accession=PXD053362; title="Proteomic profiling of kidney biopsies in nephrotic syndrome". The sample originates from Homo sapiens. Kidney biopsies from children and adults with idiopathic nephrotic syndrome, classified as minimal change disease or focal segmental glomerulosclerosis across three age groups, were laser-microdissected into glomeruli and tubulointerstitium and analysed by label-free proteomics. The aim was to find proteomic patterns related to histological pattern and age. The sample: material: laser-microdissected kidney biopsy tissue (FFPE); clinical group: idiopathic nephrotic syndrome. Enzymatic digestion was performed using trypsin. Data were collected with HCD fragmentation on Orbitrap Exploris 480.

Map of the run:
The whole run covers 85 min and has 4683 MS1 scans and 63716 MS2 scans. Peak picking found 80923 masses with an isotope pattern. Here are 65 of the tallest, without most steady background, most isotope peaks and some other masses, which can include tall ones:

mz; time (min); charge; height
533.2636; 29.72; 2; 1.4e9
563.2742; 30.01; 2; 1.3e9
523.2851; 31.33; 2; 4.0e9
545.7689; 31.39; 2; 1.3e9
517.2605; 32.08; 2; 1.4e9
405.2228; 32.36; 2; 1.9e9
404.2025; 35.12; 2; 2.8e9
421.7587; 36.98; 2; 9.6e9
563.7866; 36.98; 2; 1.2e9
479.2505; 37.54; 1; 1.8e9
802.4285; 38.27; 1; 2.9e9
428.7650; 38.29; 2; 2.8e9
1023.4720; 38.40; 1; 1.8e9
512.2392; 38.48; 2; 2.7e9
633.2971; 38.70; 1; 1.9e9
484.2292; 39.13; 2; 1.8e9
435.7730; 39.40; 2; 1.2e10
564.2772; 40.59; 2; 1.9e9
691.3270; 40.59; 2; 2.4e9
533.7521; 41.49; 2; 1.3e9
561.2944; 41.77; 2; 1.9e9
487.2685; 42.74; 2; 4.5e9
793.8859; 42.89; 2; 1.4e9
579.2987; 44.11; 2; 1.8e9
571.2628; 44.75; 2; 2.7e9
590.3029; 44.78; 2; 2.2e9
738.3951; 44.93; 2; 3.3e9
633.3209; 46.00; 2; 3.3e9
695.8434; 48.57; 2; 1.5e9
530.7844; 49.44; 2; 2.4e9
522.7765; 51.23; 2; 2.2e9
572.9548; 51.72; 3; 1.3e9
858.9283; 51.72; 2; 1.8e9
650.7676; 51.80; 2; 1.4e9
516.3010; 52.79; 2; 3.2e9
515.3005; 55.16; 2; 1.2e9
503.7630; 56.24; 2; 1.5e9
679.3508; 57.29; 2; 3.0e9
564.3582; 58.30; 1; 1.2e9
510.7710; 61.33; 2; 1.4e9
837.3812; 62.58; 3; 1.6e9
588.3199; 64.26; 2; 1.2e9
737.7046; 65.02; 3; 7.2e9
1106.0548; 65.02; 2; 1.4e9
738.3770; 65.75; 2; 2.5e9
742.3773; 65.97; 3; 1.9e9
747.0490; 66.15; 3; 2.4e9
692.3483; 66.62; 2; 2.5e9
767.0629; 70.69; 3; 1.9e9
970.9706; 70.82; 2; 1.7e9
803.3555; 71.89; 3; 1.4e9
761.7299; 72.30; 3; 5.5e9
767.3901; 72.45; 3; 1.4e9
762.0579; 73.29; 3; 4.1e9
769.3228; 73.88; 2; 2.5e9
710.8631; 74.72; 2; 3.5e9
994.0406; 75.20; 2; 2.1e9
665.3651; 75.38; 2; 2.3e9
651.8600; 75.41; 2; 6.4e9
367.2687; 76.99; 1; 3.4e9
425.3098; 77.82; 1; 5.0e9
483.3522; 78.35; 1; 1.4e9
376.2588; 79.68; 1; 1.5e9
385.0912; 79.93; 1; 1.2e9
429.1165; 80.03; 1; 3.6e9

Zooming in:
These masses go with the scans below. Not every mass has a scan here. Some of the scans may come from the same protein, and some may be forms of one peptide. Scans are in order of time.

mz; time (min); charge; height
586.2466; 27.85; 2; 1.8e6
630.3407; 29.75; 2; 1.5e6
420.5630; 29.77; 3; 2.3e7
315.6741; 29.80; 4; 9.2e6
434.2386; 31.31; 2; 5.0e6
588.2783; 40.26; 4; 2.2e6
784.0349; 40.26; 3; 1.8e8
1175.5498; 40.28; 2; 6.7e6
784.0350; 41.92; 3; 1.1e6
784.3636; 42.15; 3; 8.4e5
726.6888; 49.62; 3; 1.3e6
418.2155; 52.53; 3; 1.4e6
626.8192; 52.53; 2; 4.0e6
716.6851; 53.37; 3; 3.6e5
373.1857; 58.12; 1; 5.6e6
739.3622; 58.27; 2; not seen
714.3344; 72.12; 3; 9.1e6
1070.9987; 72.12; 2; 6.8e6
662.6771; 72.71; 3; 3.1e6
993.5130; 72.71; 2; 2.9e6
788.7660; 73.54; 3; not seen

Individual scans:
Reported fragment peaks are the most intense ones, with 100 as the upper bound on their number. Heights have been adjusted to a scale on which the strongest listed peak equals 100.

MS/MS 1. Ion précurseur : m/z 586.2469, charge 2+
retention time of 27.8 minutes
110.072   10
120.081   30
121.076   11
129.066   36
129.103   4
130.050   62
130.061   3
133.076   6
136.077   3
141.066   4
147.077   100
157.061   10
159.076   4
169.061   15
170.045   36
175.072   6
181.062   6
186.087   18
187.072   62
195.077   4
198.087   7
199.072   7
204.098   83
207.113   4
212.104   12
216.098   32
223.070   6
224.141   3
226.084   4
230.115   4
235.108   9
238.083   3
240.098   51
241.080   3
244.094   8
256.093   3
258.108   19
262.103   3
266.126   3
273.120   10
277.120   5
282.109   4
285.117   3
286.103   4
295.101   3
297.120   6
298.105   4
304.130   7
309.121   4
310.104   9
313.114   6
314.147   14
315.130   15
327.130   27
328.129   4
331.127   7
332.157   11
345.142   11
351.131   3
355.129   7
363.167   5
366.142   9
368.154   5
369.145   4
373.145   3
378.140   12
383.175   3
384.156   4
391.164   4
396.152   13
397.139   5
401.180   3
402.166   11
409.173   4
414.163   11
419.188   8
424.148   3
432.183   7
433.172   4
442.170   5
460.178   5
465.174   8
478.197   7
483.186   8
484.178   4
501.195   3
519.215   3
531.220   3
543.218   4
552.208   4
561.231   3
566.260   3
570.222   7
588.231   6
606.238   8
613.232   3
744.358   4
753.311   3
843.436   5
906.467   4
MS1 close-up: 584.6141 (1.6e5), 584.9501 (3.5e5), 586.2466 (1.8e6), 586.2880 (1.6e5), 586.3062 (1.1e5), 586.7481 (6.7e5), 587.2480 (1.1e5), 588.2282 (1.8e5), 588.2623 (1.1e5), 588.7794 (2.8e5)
Peptide matches:
  EQSSSSFSQGQ 99%
Identified fragments: 147.077 y1 | 204.098 y2 | 187.072 y2-NH3 | 130.050 y1-NH3 | 240.098 b2-H2O | 129.066 y1-H2O | 216.098 int(QS) | 120.081 imm F | 327.130 b3-H2O | 258.108 b2 | 186.087 y2-H2O | 315.130 y3-NH3 | 314.147 y3-H2O | 414.163 b4-H2O | 402.166 y4-NH3 | 345.142 b3 | 332.157 y3 | 157.061 int(SS-H2O) | 273.120 int(SQG) | 235.108 int(SF) | 244.094 int(SSS-H2O) | 606.238 b6 | 419.188 y4 | 198.087 int(QS-H2O) | 588.231 b6-H2O | 175.072 int(SS) | 363.167 int(FSQ) | 230.115 a2 | 207.113 int(SF-CO) | 409.173 int(SSSF) | 262.103 int(SSS) | 501.195 b5-H2O | 241.080 b2-NH3 | 401.180 y4-H2O | 566.260 y5 | 753.311 b7

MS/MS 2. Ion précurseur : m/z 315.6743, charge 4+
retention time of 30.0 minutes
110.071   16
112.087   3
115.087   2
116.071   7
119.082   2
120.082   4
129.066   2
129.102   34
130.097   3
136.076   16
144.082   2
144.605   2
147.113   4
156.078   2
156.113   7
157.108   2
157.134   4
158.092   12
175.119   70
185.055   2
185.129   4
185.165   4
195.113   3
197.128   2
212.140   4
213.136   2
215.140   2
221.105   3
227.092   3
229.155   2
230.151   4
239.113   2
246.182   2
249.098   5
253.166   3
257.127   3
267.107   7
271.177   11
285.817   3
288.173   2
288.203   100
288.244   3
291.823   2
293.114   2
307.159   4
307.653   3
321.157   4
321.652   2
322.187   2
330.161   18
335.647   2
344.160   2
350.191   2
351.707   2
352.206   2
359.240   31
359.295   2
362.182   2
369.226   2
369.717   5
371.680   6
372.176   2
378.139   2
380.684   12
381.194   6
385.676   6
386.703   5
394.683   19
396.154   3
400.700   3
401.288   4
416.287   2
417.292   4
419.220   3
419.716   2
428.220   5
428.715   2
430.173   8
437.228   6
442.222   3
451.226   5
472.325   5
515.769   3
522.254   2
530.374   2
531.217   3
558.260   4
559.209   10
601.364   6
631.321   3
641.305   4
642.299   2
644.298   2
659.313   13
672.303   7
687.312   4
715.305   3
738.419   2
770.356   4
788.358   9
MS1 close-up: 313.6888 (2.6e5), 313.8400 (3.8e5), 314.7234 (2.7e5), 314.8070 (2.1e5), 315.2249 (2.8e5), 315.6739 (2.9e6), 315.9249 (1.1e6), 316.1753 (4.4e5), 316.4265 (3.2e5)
Peptide matches:
  TKYEHELALR 98%
Identified fragments: 288.203 y2 | 175.119 y1 | 359.240 y3 | 394.683 b6(2+) | 330.161 b5(2+) | 110.071 imm H | 136.076 imm Y | 659.313 b5 | 158.092 y1-NH3 | 271.177 y2-NH3 | 788.358 b6 | 430.173 int(YEH) | 267.107 int(EH) | 385.676 b6-H2O(2+) | 601.364 y5 | 451.226 b7(2+) | 369.717 y6(2+) | 472.325 y4 | 249.098 int(EH-H2O) | 641.305 b5-H2O | 230.151 b2 | 157.134 int(LA-CO) | 321.157 b5-H2O(2+) | 212.140 b2-H2O | 770.356 b6-H2O | 185.129 int(LA) | 515.769 y8(2+) | 112.087 imm R-NH3 | 631.321 a5 | 442.222 b7-H2O(2+) | 396.154 int(EHE) | 144.605 y2(2+) | 293.114 int(YE) | 378.139 int(EHE-H2O) | 321.652 b5-NH3(2+) | 239.113 int(EH-CO) | 738.419 y6 | 522.254 b4 | 157.108 y1-H2O

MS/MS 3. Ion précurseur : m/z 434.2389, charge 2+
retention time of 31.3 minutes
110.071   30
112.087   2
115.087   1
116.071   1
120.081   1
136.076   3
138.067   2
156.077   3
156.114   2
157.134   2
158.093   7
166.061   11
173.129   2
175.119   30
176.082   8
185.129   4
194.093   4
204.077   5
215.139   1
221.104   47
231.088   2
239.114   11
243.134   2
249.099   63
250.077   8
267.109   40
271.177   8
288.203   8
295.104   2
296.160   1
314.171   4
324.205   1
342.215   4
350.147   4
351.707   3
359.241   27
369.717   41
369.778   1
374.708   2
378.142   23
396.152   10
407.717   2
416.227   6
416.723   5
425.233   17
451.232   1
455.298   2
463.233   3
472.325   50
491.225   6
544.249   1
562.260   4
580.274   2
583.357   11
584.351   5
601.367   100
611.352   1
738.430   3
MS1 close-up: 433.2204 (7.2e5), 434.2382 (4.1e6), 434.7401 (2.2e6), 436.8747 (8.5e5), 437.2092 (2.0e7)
Against scan 2, the neutral mass is about 392.20 Da lighter. The peaks in common include that scan's y1, y2, y3, y4, y5, y6 and y6(2+). Shifted by that mass: that scan's b5 to 267.109 (b2 here), b6 to 396.152 (b3 here).
Peptide matches:
  EHELALR 99%
Identified fragments: 601.367 y5 | 249.099 b2-H2O | 472.325 y4 | 369.717 y6(2+) | 267.109 b2 | 110.071 imm H | 175.119 y1 | 359.241 y3 | 378.142 b3-H2O | 425.233 parent-H2O(2+) | 583.357 y5-H2O | 239.114 a2 | 396.152 b3 | 288.203 y2 | 271.177 y2-NH3 | 158.093 y1-NH3 | 491.225 b4-H2O | 185.129 int(LA) | 342.215 y3-NH3 | 562.260 b5-H2O | 314.171 int(ELA) | 738.430 y6 | 157.134 int(LA-CO) | 243.134 int(EL) | 580.274 b5 | 455.298 y4-NH3 | 112.087 imm R-NH3 | 451.232 int(HELA) | 215.139 int(EL-CO) | 296.160 int(ELA-H2O)

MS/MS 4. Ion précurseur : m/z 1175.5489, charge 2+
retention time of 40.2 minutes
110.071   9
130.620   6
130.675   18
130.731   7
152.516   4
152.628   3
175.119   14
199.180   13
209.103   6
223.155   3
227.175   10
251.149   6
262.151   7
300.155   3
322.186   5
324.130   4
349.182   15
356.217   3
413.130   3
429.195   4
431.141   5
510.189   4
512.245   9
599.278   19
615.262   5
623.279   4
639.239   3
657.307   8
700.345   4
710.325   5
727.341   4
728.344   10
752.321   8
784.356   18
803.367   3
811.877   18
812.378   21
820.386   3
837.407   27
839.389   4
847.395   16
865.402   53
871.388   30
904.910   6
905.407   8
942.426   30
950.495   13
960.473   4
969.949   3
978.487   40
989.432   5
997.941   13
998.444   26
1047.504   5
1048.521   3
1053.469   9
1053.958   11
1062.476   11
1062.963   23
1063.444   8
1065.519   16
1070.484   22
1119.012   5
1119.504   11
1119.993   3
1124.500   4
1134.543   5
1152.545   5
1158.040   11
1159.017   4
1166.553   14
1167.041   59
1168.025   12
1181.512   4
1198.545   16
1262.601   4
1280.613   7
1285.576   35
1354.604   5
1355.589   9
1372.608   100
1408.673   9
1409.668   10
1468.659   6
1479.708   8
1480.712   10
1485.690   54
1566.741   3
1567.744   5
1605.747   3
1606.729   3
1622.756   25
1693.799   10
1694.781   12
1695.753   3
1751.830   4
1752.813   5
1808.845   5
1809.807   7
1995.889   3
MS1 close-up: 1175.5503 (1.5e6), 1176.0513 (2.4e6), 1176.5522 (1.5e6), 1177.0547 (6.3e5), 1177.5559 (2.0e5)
Peptide matches:
  LLEGEDAHLSSQQASGQSYSSR 99%
Identified fragments: 1372.608 y13 | 1167.041 parent-NH3(2+) | 1485.690 y14 | 865.402 b8 | 978.487 b9 | 1285.576 y12 | 871.388 y8 | 942.426 y9 | 837.407 a8 | 998.444 y19(2+) M+1 | 1622.756 y15 | 1070.484 y10 | 812.378 b16(2+) | 599.278 y5 | 784.356 y7 | 811.877 y15(2+) | 847.395 y16(2+) | 1198.545 y11 | 1065.519 b10 | 349.182 y3 | 1166.553 parent-H2O(2+) | 175.119 y1 | 997.941 y19(2+) | 950.495 a9 | 199.180 a2 | 1119.504 y21(2+) M+1 | 1053.958 y20-NH3(2+) | 1480.712 b14 M+1 | 728.344 b7 | 227.175 b2 | 1409.668 b13 M+1 | 1693.799 y16 | 1408.673 b13 | 110.071 imm H | 1355.589 y13-NH3 | 512.245 y4 | 905.407 y17(2+) M+1 | 657.307 b6 | 1479.708 b14 | 1280.613 b12 | 262.151 y2 | 251.149 int(HL) | 904.910 y17(2+) | 209.103 int(AH) | 1468.659 y14-NH3 | 1354.604 y13-H2O | 1567.744 b15 M+1 | 1152.545 b11 | 1119.012 y21(2+) | 1047.504 b10-H2O | 322.186 int(AHL) | 431.141 int(EGED) | 989.432 y19-NH3(2+) | 1134.543 b11-H2O | 324.130 int(DAH) | 429.195 int(LEGE) | 1751.830 b17 | 727.341 y6 | 1181.512 y11-NH3 | 1262.601 b12-H2O | 700.345 a7 | 960.473 b9-H2O | 1566.741 b15 | 356.217 b3 | 223.155 int(HL-CO) | 300.155 int(LEG) | 1606.729 b16-NH3 | 1605.747 b16-H2O

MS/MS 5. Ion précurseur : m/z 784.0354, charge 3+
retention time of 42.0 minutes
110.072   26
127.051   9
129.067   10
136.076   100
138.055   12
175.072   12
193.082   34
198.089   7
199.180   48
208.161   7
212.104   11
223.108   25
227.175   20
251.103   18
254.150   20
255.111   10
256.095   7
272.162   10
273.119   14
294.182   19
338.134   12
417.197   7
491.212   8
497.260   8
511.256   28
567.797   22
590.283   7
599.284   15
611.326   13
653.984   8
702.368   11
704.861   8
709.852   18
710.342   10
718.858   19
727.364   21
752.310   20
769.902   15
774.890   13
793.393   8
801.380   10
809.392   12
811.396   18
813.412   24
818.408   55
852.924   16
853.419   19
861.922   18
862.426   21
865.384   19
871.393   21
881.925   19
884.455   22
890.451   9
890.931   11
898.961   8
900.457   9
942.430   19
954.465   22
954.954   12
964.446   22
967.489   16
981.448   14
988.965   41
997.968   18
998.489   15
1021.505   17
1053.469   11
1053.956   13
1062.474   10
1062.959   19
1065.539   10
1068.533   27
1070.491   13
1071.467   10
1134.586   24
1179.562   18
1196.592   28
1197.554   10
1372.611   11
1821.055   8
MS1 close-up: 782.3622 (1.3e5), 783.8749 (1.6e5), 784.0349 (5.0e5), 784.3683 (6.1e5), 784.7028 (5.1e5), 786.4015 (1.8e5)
Peptide matches:
  RLLEGEDAHLSSQQASGQSYSS 99%
Identified fragments: 136.076 imm Y | 818.408 b15(2+) | 199.180 int(LL-CO) | 988.965 b19-H2O(2+) | 193.082 y2 | 511.256 b9(2+) | 110.072 imm H | 223.108 int(SY-CO) | 1134.586 b10 | 813.412 b7 | 567.797 b10(2+) | 954.465 b18(2+) | 884.455 b8 | 862.426 b16(2+) M+1 | 227.175 int(LL) | 718.858 b13(2+) | 853.419 b16-NH3(2+) | 881.925 b17-NH3(2+) | 997.968 b19(2+) | 251.103 int(SY) | 709.852 b13-H2O(2+) | 861.922 b16(2+) | 1021.505 b9 | 852.924 b16-H2O(2+) | 273.119 int(SGQ) | 809.392 b15-H2O(2+) | 338.134 y3-H2O | 175.072 y2-H2O | 710.342 b13-NH3(2+) | 255.111 int(SGQ-H2O)

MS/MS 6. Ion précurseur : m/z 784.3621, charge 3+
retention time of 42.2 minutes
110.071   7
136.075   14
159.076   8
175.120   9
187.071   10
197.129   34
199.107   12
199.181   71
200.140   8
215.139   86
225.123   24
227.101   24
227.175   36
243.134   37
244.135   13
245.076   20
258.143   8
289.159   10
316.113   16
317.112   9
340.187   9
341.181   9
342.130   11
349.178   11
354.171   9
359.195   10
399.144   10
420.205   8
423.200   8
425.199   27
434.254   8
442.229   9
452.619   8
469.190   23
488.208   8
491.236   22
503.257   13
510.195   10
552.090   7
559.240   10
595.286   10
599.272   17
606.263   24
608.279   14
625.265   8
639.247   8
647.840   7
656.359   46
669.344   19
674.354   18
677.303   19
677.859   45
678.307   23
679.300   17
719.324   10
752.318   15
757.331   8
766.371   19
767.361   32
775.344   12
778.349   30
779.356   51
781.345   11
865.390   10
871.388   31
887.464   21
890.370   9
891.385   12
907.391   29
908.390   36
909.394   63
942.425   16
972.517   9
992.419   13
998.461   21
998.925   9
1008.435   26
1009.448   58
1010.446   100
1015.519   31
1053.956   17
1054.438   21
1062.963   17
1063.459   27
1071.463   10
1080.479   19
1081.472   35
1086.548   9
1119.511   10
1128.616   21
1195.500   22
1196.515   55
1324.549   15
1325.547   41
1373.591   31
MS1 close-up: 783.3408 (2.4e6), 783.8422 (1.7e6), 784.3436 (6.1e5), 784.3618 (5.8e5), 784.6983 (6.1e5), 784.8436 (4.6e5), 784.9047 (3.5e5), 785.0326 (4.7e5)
Compared with scan 4, the neutral mass is about 0.98 Da heavier. Recurring here: that scan's b2, b8, y1, y3, y5, y8 and y9. Shifted by that mass, divided by the ion's charge: that scan's y10 to 1071.463, y13 to 1373.591, y21(2+) to 1119.511.
Peptide matches:
  LLEGEDAHLSSQQ[+0.9840]ASGQSYSSR 85%
Identified fragments: 199.181 a2 | 227.175 b2 | 871.388 y8 | 1373.591 y13 | 778.349 parent-H2O(3+) | 1063.459 y20(2+) M+1 | 678.307 y13-H2O(2+) | 1054.438 y10-NH3 | 1080.479 b21-NH3(2+) | 599.272 y5 | 1062.963 y20(2+) | 1053.956 y20-H2O(2+) | 316.113 int(EGE) | 942.425 y9 | 136.075 imm Y | 349.178 y3 | 1119.511 y21(2+) | 1071.463 y10 | 865.390 b8 | 175.120 y1 | 110.071 imm H

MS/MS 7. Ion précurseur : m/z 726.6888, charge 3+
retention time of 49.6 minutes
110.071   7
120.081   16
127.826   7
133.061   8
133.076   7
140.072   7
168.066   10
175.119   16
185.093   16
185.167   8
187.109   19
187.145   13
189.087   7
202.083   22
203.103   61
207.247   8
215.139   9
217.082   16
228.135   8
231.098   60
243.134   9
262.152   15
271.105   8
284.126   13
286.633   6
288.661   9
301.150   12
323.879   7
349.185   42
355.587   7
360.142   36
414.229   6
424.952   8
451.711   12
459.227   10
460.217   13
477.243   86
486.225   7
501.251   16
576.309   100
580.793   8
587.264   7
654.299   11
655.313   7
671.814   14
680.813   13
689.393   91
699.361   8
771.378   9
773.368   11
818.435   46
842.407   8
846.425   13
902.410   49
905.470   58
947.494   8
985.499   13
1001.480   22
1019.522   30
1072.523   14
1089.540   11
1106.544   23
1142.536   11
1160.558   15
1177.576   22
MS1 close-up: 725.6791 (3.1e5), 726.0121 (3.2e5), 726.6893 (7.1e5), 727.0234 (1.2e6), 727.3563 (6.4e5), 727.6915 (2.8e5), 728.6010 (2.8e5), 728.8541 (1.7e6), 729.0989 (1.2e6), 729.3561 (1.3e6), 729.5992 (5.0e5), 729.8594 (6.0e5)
Peptide matches:
  TEELNK[+58.0055]EVASNSELVQSSR 75%
Identified fragments: 576.309 y5 | 689.393 y6 | 477.243 y4 | 203.103 a2 | 231.098 b2 | 905.470 y8 | 902.410 b7 | 818.435 y7 | 349.185 y3 | 360.142 b3 | 1019.522 y9 | 1106.544 y10 | 1177.576 y11 | 1001.480 b8 | 202.083 int(SN) | 217.082 int(SE) | 501.251 b8(2+) | 175.119 y1 | 1160.558 y11-NH3 | 262.152 y2 | 671.814 b12-H2O(2+) | 1072.523 b9 | 680.813 b12(2+) | 460.217 y4-NH3 | 451.711 b7(2+) | 301.150 int(NK[+58.0055]) | 1142.536 b10-NH3 | 773.368 b6 | 459.227 y4-H2O | 243.134 int(EL) | 288.661 y5(2+) | 215.139 int(EL-CO) | 228.135 int(LN) | 842.407 b15-H2O(2+) | 189.087 int(SE-CO) | 587.264 b5

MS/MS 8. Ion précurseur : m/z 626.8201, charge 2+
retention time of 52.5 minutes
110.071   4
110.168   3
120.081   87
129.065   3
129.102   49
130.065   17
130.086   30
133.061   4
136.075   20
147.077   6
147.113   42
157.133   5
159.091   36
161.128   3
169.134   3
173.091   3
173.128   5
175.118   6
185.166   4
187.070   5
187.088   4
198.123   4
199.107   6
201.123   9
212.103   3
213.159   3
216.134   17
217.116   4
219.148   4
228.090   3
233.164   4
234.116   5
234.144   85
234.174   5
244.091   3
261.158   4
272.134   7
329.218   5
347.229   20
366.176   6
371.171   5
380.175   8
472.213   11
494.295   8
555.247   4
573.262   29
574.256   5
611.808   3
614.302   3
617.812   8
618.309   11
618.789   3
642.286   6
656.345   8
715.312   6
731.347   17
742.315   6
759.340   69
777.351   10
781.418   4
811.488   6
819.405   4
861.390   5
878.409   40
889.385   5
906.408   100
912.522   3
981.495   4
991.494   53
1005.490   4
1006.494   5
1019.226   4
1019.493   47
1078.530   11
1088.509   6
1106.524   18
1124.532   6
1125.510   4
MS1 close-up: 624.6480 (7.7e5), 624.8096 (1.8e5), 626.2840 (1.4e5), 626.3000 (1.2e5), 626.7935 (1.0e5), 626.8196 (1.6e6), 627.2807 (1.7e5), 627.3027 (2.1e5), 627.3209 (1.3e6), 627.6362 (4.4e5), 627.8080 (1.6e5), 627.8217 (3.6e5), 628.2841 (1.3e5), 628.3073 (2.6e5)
Peptide matches:
  RDAETWFLSK 99%
Identified fragments: 906.408 b7 | 120.081 imm F | 234.144 y2 | 759.340 b6 | 991.494 a8 | 129.102 y1-H2O | 1019.493 b8 | 147.113 y1 | 878.409 a7 | 159.091 imm W | 130.086 y1-NH3 | 573.262 b5 | 347.229 y3 | 1106.524 b9 | 731.347 a6 | 216.134 y2-H2O | 472.213 b4 | 618.309 parent-NH3(2+) | 1078.530 a9 | 201.123 int(LS) | 380.175 b6(2+) | 617.812 parent-H2O(2+) | 494.295 y4 | 272.134 b2 | 742.315 b6-NH3 | 1088.509 b9-H2O | 329.218 y3-H2O | 889.385 b7-NH3 | 173.128 int(LS-CO) | 187.070 int(DA) | 371.171 b6-H2O(2+) | 233.164 int(FL-CO) | 261.158 int(FL) | 781.418 y6 | 217.116 y2-NH3 | 981.495 y8 | 555.247 b5-H2O

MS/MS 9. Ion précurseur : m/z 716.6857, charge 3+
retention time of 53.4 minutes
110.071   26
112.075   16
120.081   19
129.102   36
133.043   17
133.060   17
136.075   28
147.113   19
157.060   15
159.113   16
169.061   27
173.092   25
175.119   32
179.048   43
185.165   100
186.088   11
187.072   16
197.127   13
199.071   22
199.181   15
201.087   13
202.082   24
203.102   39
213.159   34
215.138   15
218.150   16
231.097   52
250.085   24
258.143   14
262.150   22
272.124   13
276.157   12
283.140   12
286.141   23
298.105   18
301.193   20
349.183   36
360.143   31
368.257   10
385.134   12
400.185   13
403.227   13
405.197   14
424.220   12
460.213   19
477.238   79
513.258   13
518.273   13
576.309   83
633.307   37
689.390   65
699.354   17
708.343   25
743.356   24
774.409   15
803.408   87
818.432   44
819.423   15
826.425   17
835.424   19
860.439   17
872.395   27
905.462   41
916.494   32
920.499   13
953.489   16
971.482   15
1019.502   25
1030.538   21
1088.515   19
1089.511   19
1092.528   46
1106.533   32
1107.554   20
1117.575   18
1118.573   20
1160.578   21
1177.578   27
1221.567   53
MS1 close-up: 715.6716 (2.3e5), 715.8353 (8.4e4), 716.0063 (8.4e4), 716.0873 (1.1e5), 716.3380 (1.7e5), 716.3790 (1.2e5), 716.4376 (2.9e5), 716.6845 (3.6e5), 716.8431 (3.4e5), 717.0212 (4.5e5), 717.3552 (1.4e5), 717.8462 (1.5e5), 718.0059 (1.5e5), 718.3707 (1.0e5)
Peptide matches:
  TEELNK[+27.9949]EVASNSELVQSSR 90%
Identified fragments: 576.309 y5 | 477.238 y4 | 689.390 y6 | 231.097 b2 | 818.432 y7 | 905.462 y8 | 203.102 a2 | 349.183 y3 | 175.119 y1 | 1106.533 y10 | 360.143 b3 | 872.395 b7 | 1177.578 y11 | 1019.502 y9 | 743.356 b6 | 262.150 y2 | 460.213 y4-NH3 | 1089.511 y10-NH3 | 1088.515 y10-H2O | 971.482 b8 | 258.143 int(VAS) | 400.185 int(NK[+27.9949]E)

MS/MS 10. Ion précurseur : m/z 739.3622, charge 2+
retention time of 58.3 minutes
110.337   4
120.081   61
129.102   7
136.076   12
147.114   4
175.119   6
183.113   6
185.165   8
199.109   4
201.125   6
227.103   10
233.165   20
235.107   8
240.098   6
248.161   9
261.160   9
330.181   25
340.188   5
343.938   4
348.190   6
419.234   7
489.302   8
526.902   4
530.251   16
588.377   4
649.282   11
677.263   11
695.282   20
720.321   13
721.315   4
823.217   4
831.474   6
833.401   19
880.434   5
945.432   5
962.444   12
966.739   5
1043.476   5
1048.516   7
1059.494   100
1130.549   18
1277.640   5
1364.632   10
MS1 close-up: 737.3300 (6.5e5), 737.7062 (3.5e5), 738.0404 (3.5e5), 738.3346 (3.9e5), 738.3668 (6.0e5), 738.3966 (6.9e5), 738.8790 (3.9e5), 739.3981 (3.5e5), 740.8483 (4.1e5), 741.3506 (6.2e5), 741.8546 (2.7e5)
Peptide matches:
  ISFAPEIASEEER 99%
Identified fragments: 1059.494 y9 | 120.081 imm F | 330.181 b3-H2O | 833.401 y7 | 1130.549 y10 | 530.251 y9(2+) | 720.321 y6 | 962.444 y8 | 649.282 y5 | 1364.632 y12 | 227.103 int(PE) | 235.107 int(SF) | 419.234 b4 | 175.119 y1 | 348.190 b3 | 183.113 b2-H2O | 201.125 b2 | 945.432 y8-NH3 | 340.188 int(PEI) | 199.109 int(PE-CO)

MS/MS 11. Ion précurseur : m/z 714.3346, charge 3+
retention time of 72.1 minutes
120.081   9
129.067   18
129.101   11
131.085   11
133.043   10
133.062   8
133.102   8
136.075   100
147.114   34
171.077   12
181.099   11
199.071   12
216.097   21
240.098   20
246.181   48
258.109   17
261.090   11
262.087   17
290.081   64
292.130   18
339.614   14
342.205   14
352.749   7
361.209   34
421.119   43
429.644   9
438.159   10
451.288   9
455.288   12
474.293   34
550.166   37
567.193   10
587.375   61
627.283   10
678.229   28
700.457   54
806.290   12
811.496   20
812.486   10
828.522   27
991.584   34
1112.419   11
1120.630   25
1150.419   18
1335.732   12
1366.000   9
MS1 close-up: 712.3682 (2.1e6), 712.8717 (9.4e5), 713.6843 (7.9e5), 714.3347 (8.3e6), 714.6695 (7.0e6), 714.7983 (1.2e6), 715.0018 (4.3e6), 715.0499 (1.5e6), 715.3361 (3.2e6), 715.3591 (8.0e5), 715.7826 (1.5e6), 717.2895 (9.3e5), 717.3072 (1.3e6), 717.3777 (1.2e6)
Peptide matches:
  C[+57.0215]EMEQQSQEYQILLDVK 99%
Identified fragments: 136.075 imm Y | 290.081 b2 | 587.375 y5 | 700.457 y6 | 246.181 y2 | 421.119 b3 | 550.166 b4 | 147.114 y1 | 361.209 y3 | 991.584 y8 | 474.293 y4 | 678.229 b5 | 828.522 y7 | 1120.630 y9 | 216.097 int(QS) | 240.098 int(EQ-H2O) | 811.496 y7-NH3 | 292.130 int(YQ) | 1150.419 b9 | 258.109 int(EQ) | 262.087 a2 | 342.205 int(LLD) | 1335.732 y11 | 806.290 b6 | 455.288 int(ILLD) | 129.101 y1-H2O | 261.090 int(EM) | 133.043 a1

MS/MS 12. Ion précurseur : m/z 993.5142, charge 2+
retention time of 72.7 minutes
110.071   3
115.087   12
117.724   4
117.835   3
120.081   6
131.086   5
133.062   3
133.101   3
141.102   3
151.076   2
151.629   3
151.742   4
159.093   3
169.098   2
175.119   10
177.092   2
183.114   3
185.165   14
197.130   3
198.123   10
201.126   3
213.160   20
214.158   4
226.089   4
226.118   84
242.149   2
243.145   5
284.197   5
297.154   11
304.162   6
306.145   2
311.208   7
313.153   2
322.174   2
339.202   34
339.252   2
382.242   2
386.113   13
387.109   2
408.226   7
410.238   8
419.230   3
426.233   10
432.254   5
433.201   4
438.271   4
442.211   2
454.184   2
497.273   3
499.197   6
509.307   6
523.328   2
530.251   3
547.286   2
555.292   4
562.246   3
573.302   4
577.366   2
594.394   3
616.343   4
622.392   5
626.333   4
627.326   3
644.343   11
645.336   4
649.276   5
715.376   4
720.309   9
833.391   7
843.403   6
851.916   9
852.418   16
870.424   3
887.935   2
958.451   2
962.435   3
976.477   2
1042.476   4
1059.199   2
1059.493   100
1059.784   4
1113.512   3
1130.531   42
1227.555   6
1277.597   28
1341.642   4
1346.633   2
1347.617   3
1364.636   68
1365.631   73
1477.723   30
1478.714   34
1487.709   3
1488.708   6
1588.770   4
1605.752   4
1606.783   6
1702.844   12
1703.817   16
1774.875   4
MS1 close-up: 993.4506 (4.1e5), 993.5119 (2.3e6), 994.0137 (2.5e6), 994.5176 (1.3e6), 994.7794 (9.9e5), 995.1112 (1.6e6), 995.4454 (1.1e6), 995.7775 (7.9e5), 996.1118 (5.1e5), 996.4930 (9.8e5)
Relative to scan 10, the neutral mass is about 508.30 Da heavier. Recurring here: that scan's y5, y6, y7, y8, y9, y9(2+), y10 and y12.
Peptide matches:
  VLAPQISFAPEIASEEER 99%
Identified fragments: 1059.493 y9 | 226.118 int(PQ) | 1365.631 y12 M+1 | 1364.636 y12 | 1130.531 y10 | 1478.714 y13 M+1 | 339.202 int(PQI) | 1477.723 y13 | 1277.597 y11 | 213.160 b2 | 852.418 y15(2+) M+1 | 185.165 a2 | 1702.844 y15 | 297.154 int(APQ) | 644.343 int(PQISFA) | 175.119 y1 | 426.233 int(PQIS) | 198.123 int(PQ-CO) | 720.309 y6 | 851.916 y15(2+) | 410.238 int(LAPQ) | 833.391 y7 | 509.307 b5 | 843.403 y15-NH3(2+) | 120.081 imm F | 304.162 y2 | 649.276 y5 | 284.197 b3 | 622.392 b6 | 1042.476 y9-NH3 | 573.302 int(PQISF) | 433.201 y3 | 1347.617 y12-NH3 | 1113.512 y10-NH3 | 562.246 y4 | 530.251 y9(2+) | 962.435 y8 | 594.394 a6 | 419.230 int(ISFA) | 141.102 int(AP-CO) | 169.098 int(AP) | 242.149 int(QI) | 1346.633 y12-H2O | 306.145 int(SFA)

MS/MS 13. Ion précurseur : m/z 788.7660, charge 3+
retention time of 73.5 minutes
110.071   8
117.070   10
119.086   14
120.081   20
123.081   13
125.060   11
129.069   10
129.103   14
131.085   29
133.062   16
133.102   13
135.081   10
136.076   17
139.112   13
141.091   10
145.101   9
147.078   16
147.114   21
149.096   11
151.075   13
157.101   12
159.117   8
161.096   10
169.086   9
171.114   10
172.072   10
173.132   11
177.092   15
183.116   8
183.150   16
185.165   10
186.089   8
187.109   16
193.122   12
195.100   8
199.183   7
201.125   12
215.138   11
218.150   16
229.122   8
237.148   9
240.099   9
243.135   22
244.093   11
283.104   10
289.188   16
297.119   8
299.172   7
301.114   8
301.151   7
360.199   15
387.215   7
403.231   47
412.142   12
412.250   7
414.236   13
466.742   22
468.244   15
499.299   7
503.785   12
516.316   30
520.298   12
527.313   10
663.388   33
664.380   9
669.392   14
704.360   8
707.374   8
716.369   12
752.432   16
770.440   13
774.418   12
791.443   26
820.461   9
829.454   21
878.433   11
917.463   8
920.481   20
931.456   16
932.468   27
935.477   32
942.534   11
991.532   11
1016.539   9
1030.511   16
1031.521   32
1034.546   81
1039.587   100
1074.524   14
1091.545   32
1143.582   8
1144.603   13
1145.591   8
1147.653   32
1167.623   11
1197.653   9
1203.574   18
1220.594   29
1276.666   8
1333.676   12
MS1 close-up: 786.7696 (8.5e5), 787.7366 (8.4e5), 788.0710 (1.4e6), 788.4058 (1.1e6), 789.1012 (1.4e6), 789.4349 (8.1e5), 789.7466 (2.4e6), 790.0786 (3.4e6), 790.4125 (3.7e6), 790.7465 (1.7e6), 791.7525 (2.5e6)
Peptide matches:
  NK[+58.0055]IIAATIENAQPILQIDNAR 70%
Identified fragments: 1039.587 y9 | 829.454 y7 | 752.432 b7-H2O | 360.199 y3 | 669.392 b6 | 770.440 b7 | 414.236 b3 | 520.298 y9(2+) | 716.369 y6 | 942.534 y8 | 527.313 b4 | 1197.653 b11 | 301.151 b2

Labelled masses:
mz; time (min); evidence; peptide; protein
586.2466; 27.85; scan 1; EQSSSSFSQGQ; KRT16 (or a close relative), a contaminant
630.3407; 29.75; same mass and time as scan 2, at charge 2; TKYEHELALR; KRT16 (or a close relative), a contaminant
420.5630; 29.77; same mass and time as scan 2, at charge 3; TKYEHELALR; KRT16 (or a close relative), a contaminant
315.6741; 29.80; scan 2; TKYEHELALR; KRT16 (or a close relative), a contaminant
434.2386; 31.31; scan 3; EHELALR; KRT16 (or a close relative), a contaminant
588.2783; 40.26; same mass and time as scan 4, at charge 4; LLEGEDAHLSSQQASGQSYSSR; KRT16 (or a close relative), a contaminant
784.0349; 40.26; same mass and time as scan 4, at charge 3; LLEGEDAHLSSQQASGQSYSSR; KRT16 (or a close relative), a contaminant
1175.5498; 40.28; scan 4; LLEGEDAHLSSQQASGQSYSSR; KRT16 (or a close relative), a contaminant
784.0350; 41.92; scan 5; RLLEGEDAHLSSQQASGQSYSS; KRT16 (or a close relative), a contaminant
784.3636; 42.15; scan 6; LLEGEDAHLSSQQ[+0.9840]ASGQSYSSR; KRT16 (or a close relative), a contaminant
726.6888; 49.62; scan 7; TEELNK[+58.0055]EVASNSELVQSSR (uncertain); KRT16 (or a close relative), a contaminant, if the peptide is right
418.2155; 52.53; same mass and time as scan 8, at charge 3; RDAETWFLSK; KRT16 (or a close relative), a contaminant
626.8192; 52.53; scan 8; RDAETWFLSK; KRT16 (or a close relative), a contaminant
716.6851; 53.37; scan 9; TEELNK[+27.9949]EVASNSELVQSSR; KRT16 (or a close relative), a contaminant
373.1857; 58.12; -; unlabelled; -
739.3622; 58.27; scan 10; ISFAPEIASEEER; NQO2
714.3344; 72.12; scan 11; C[+57.0215]EMEQQSQEYQILLDVK; KRT16 (or a close relative), a contaminant
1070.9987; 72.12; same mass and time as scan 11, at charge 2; C[+57.0215]EMEQQSQEYQILLDVK; KRT16 (or a close relative), a contaminant
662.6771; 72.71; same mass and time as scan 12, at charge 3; VLAPQISFAPEIASEEER; NQO2
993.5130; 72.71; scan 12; VLAPQISFAPEIASEEER; NQO2
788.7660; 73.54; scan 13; NK[+58.0055]IIAATIENAQPILQIDNAR (uncertain); KRT16 (or a close relative), a contaminant, if the peptide is right

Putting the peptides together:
- Scans 1, 2, 3, 4, 5, 6, 8, 9 and 11: 8 peptides of Keratin, type I cytoskeletal 16 (KRT16, P08779), a common contaminant. These scans cover residues 204-213, 302-330, 391-407, 419-441 and 461-471 of its 473 residues. Scans 7 and 13 may belong here too.
- Scans 10 and 12: 2 peptides of Ribosyldihydronicotinamide dehydrogenase [quinone] (NQO2, P16083). These scans cover residues 184-201 of its 231 residues.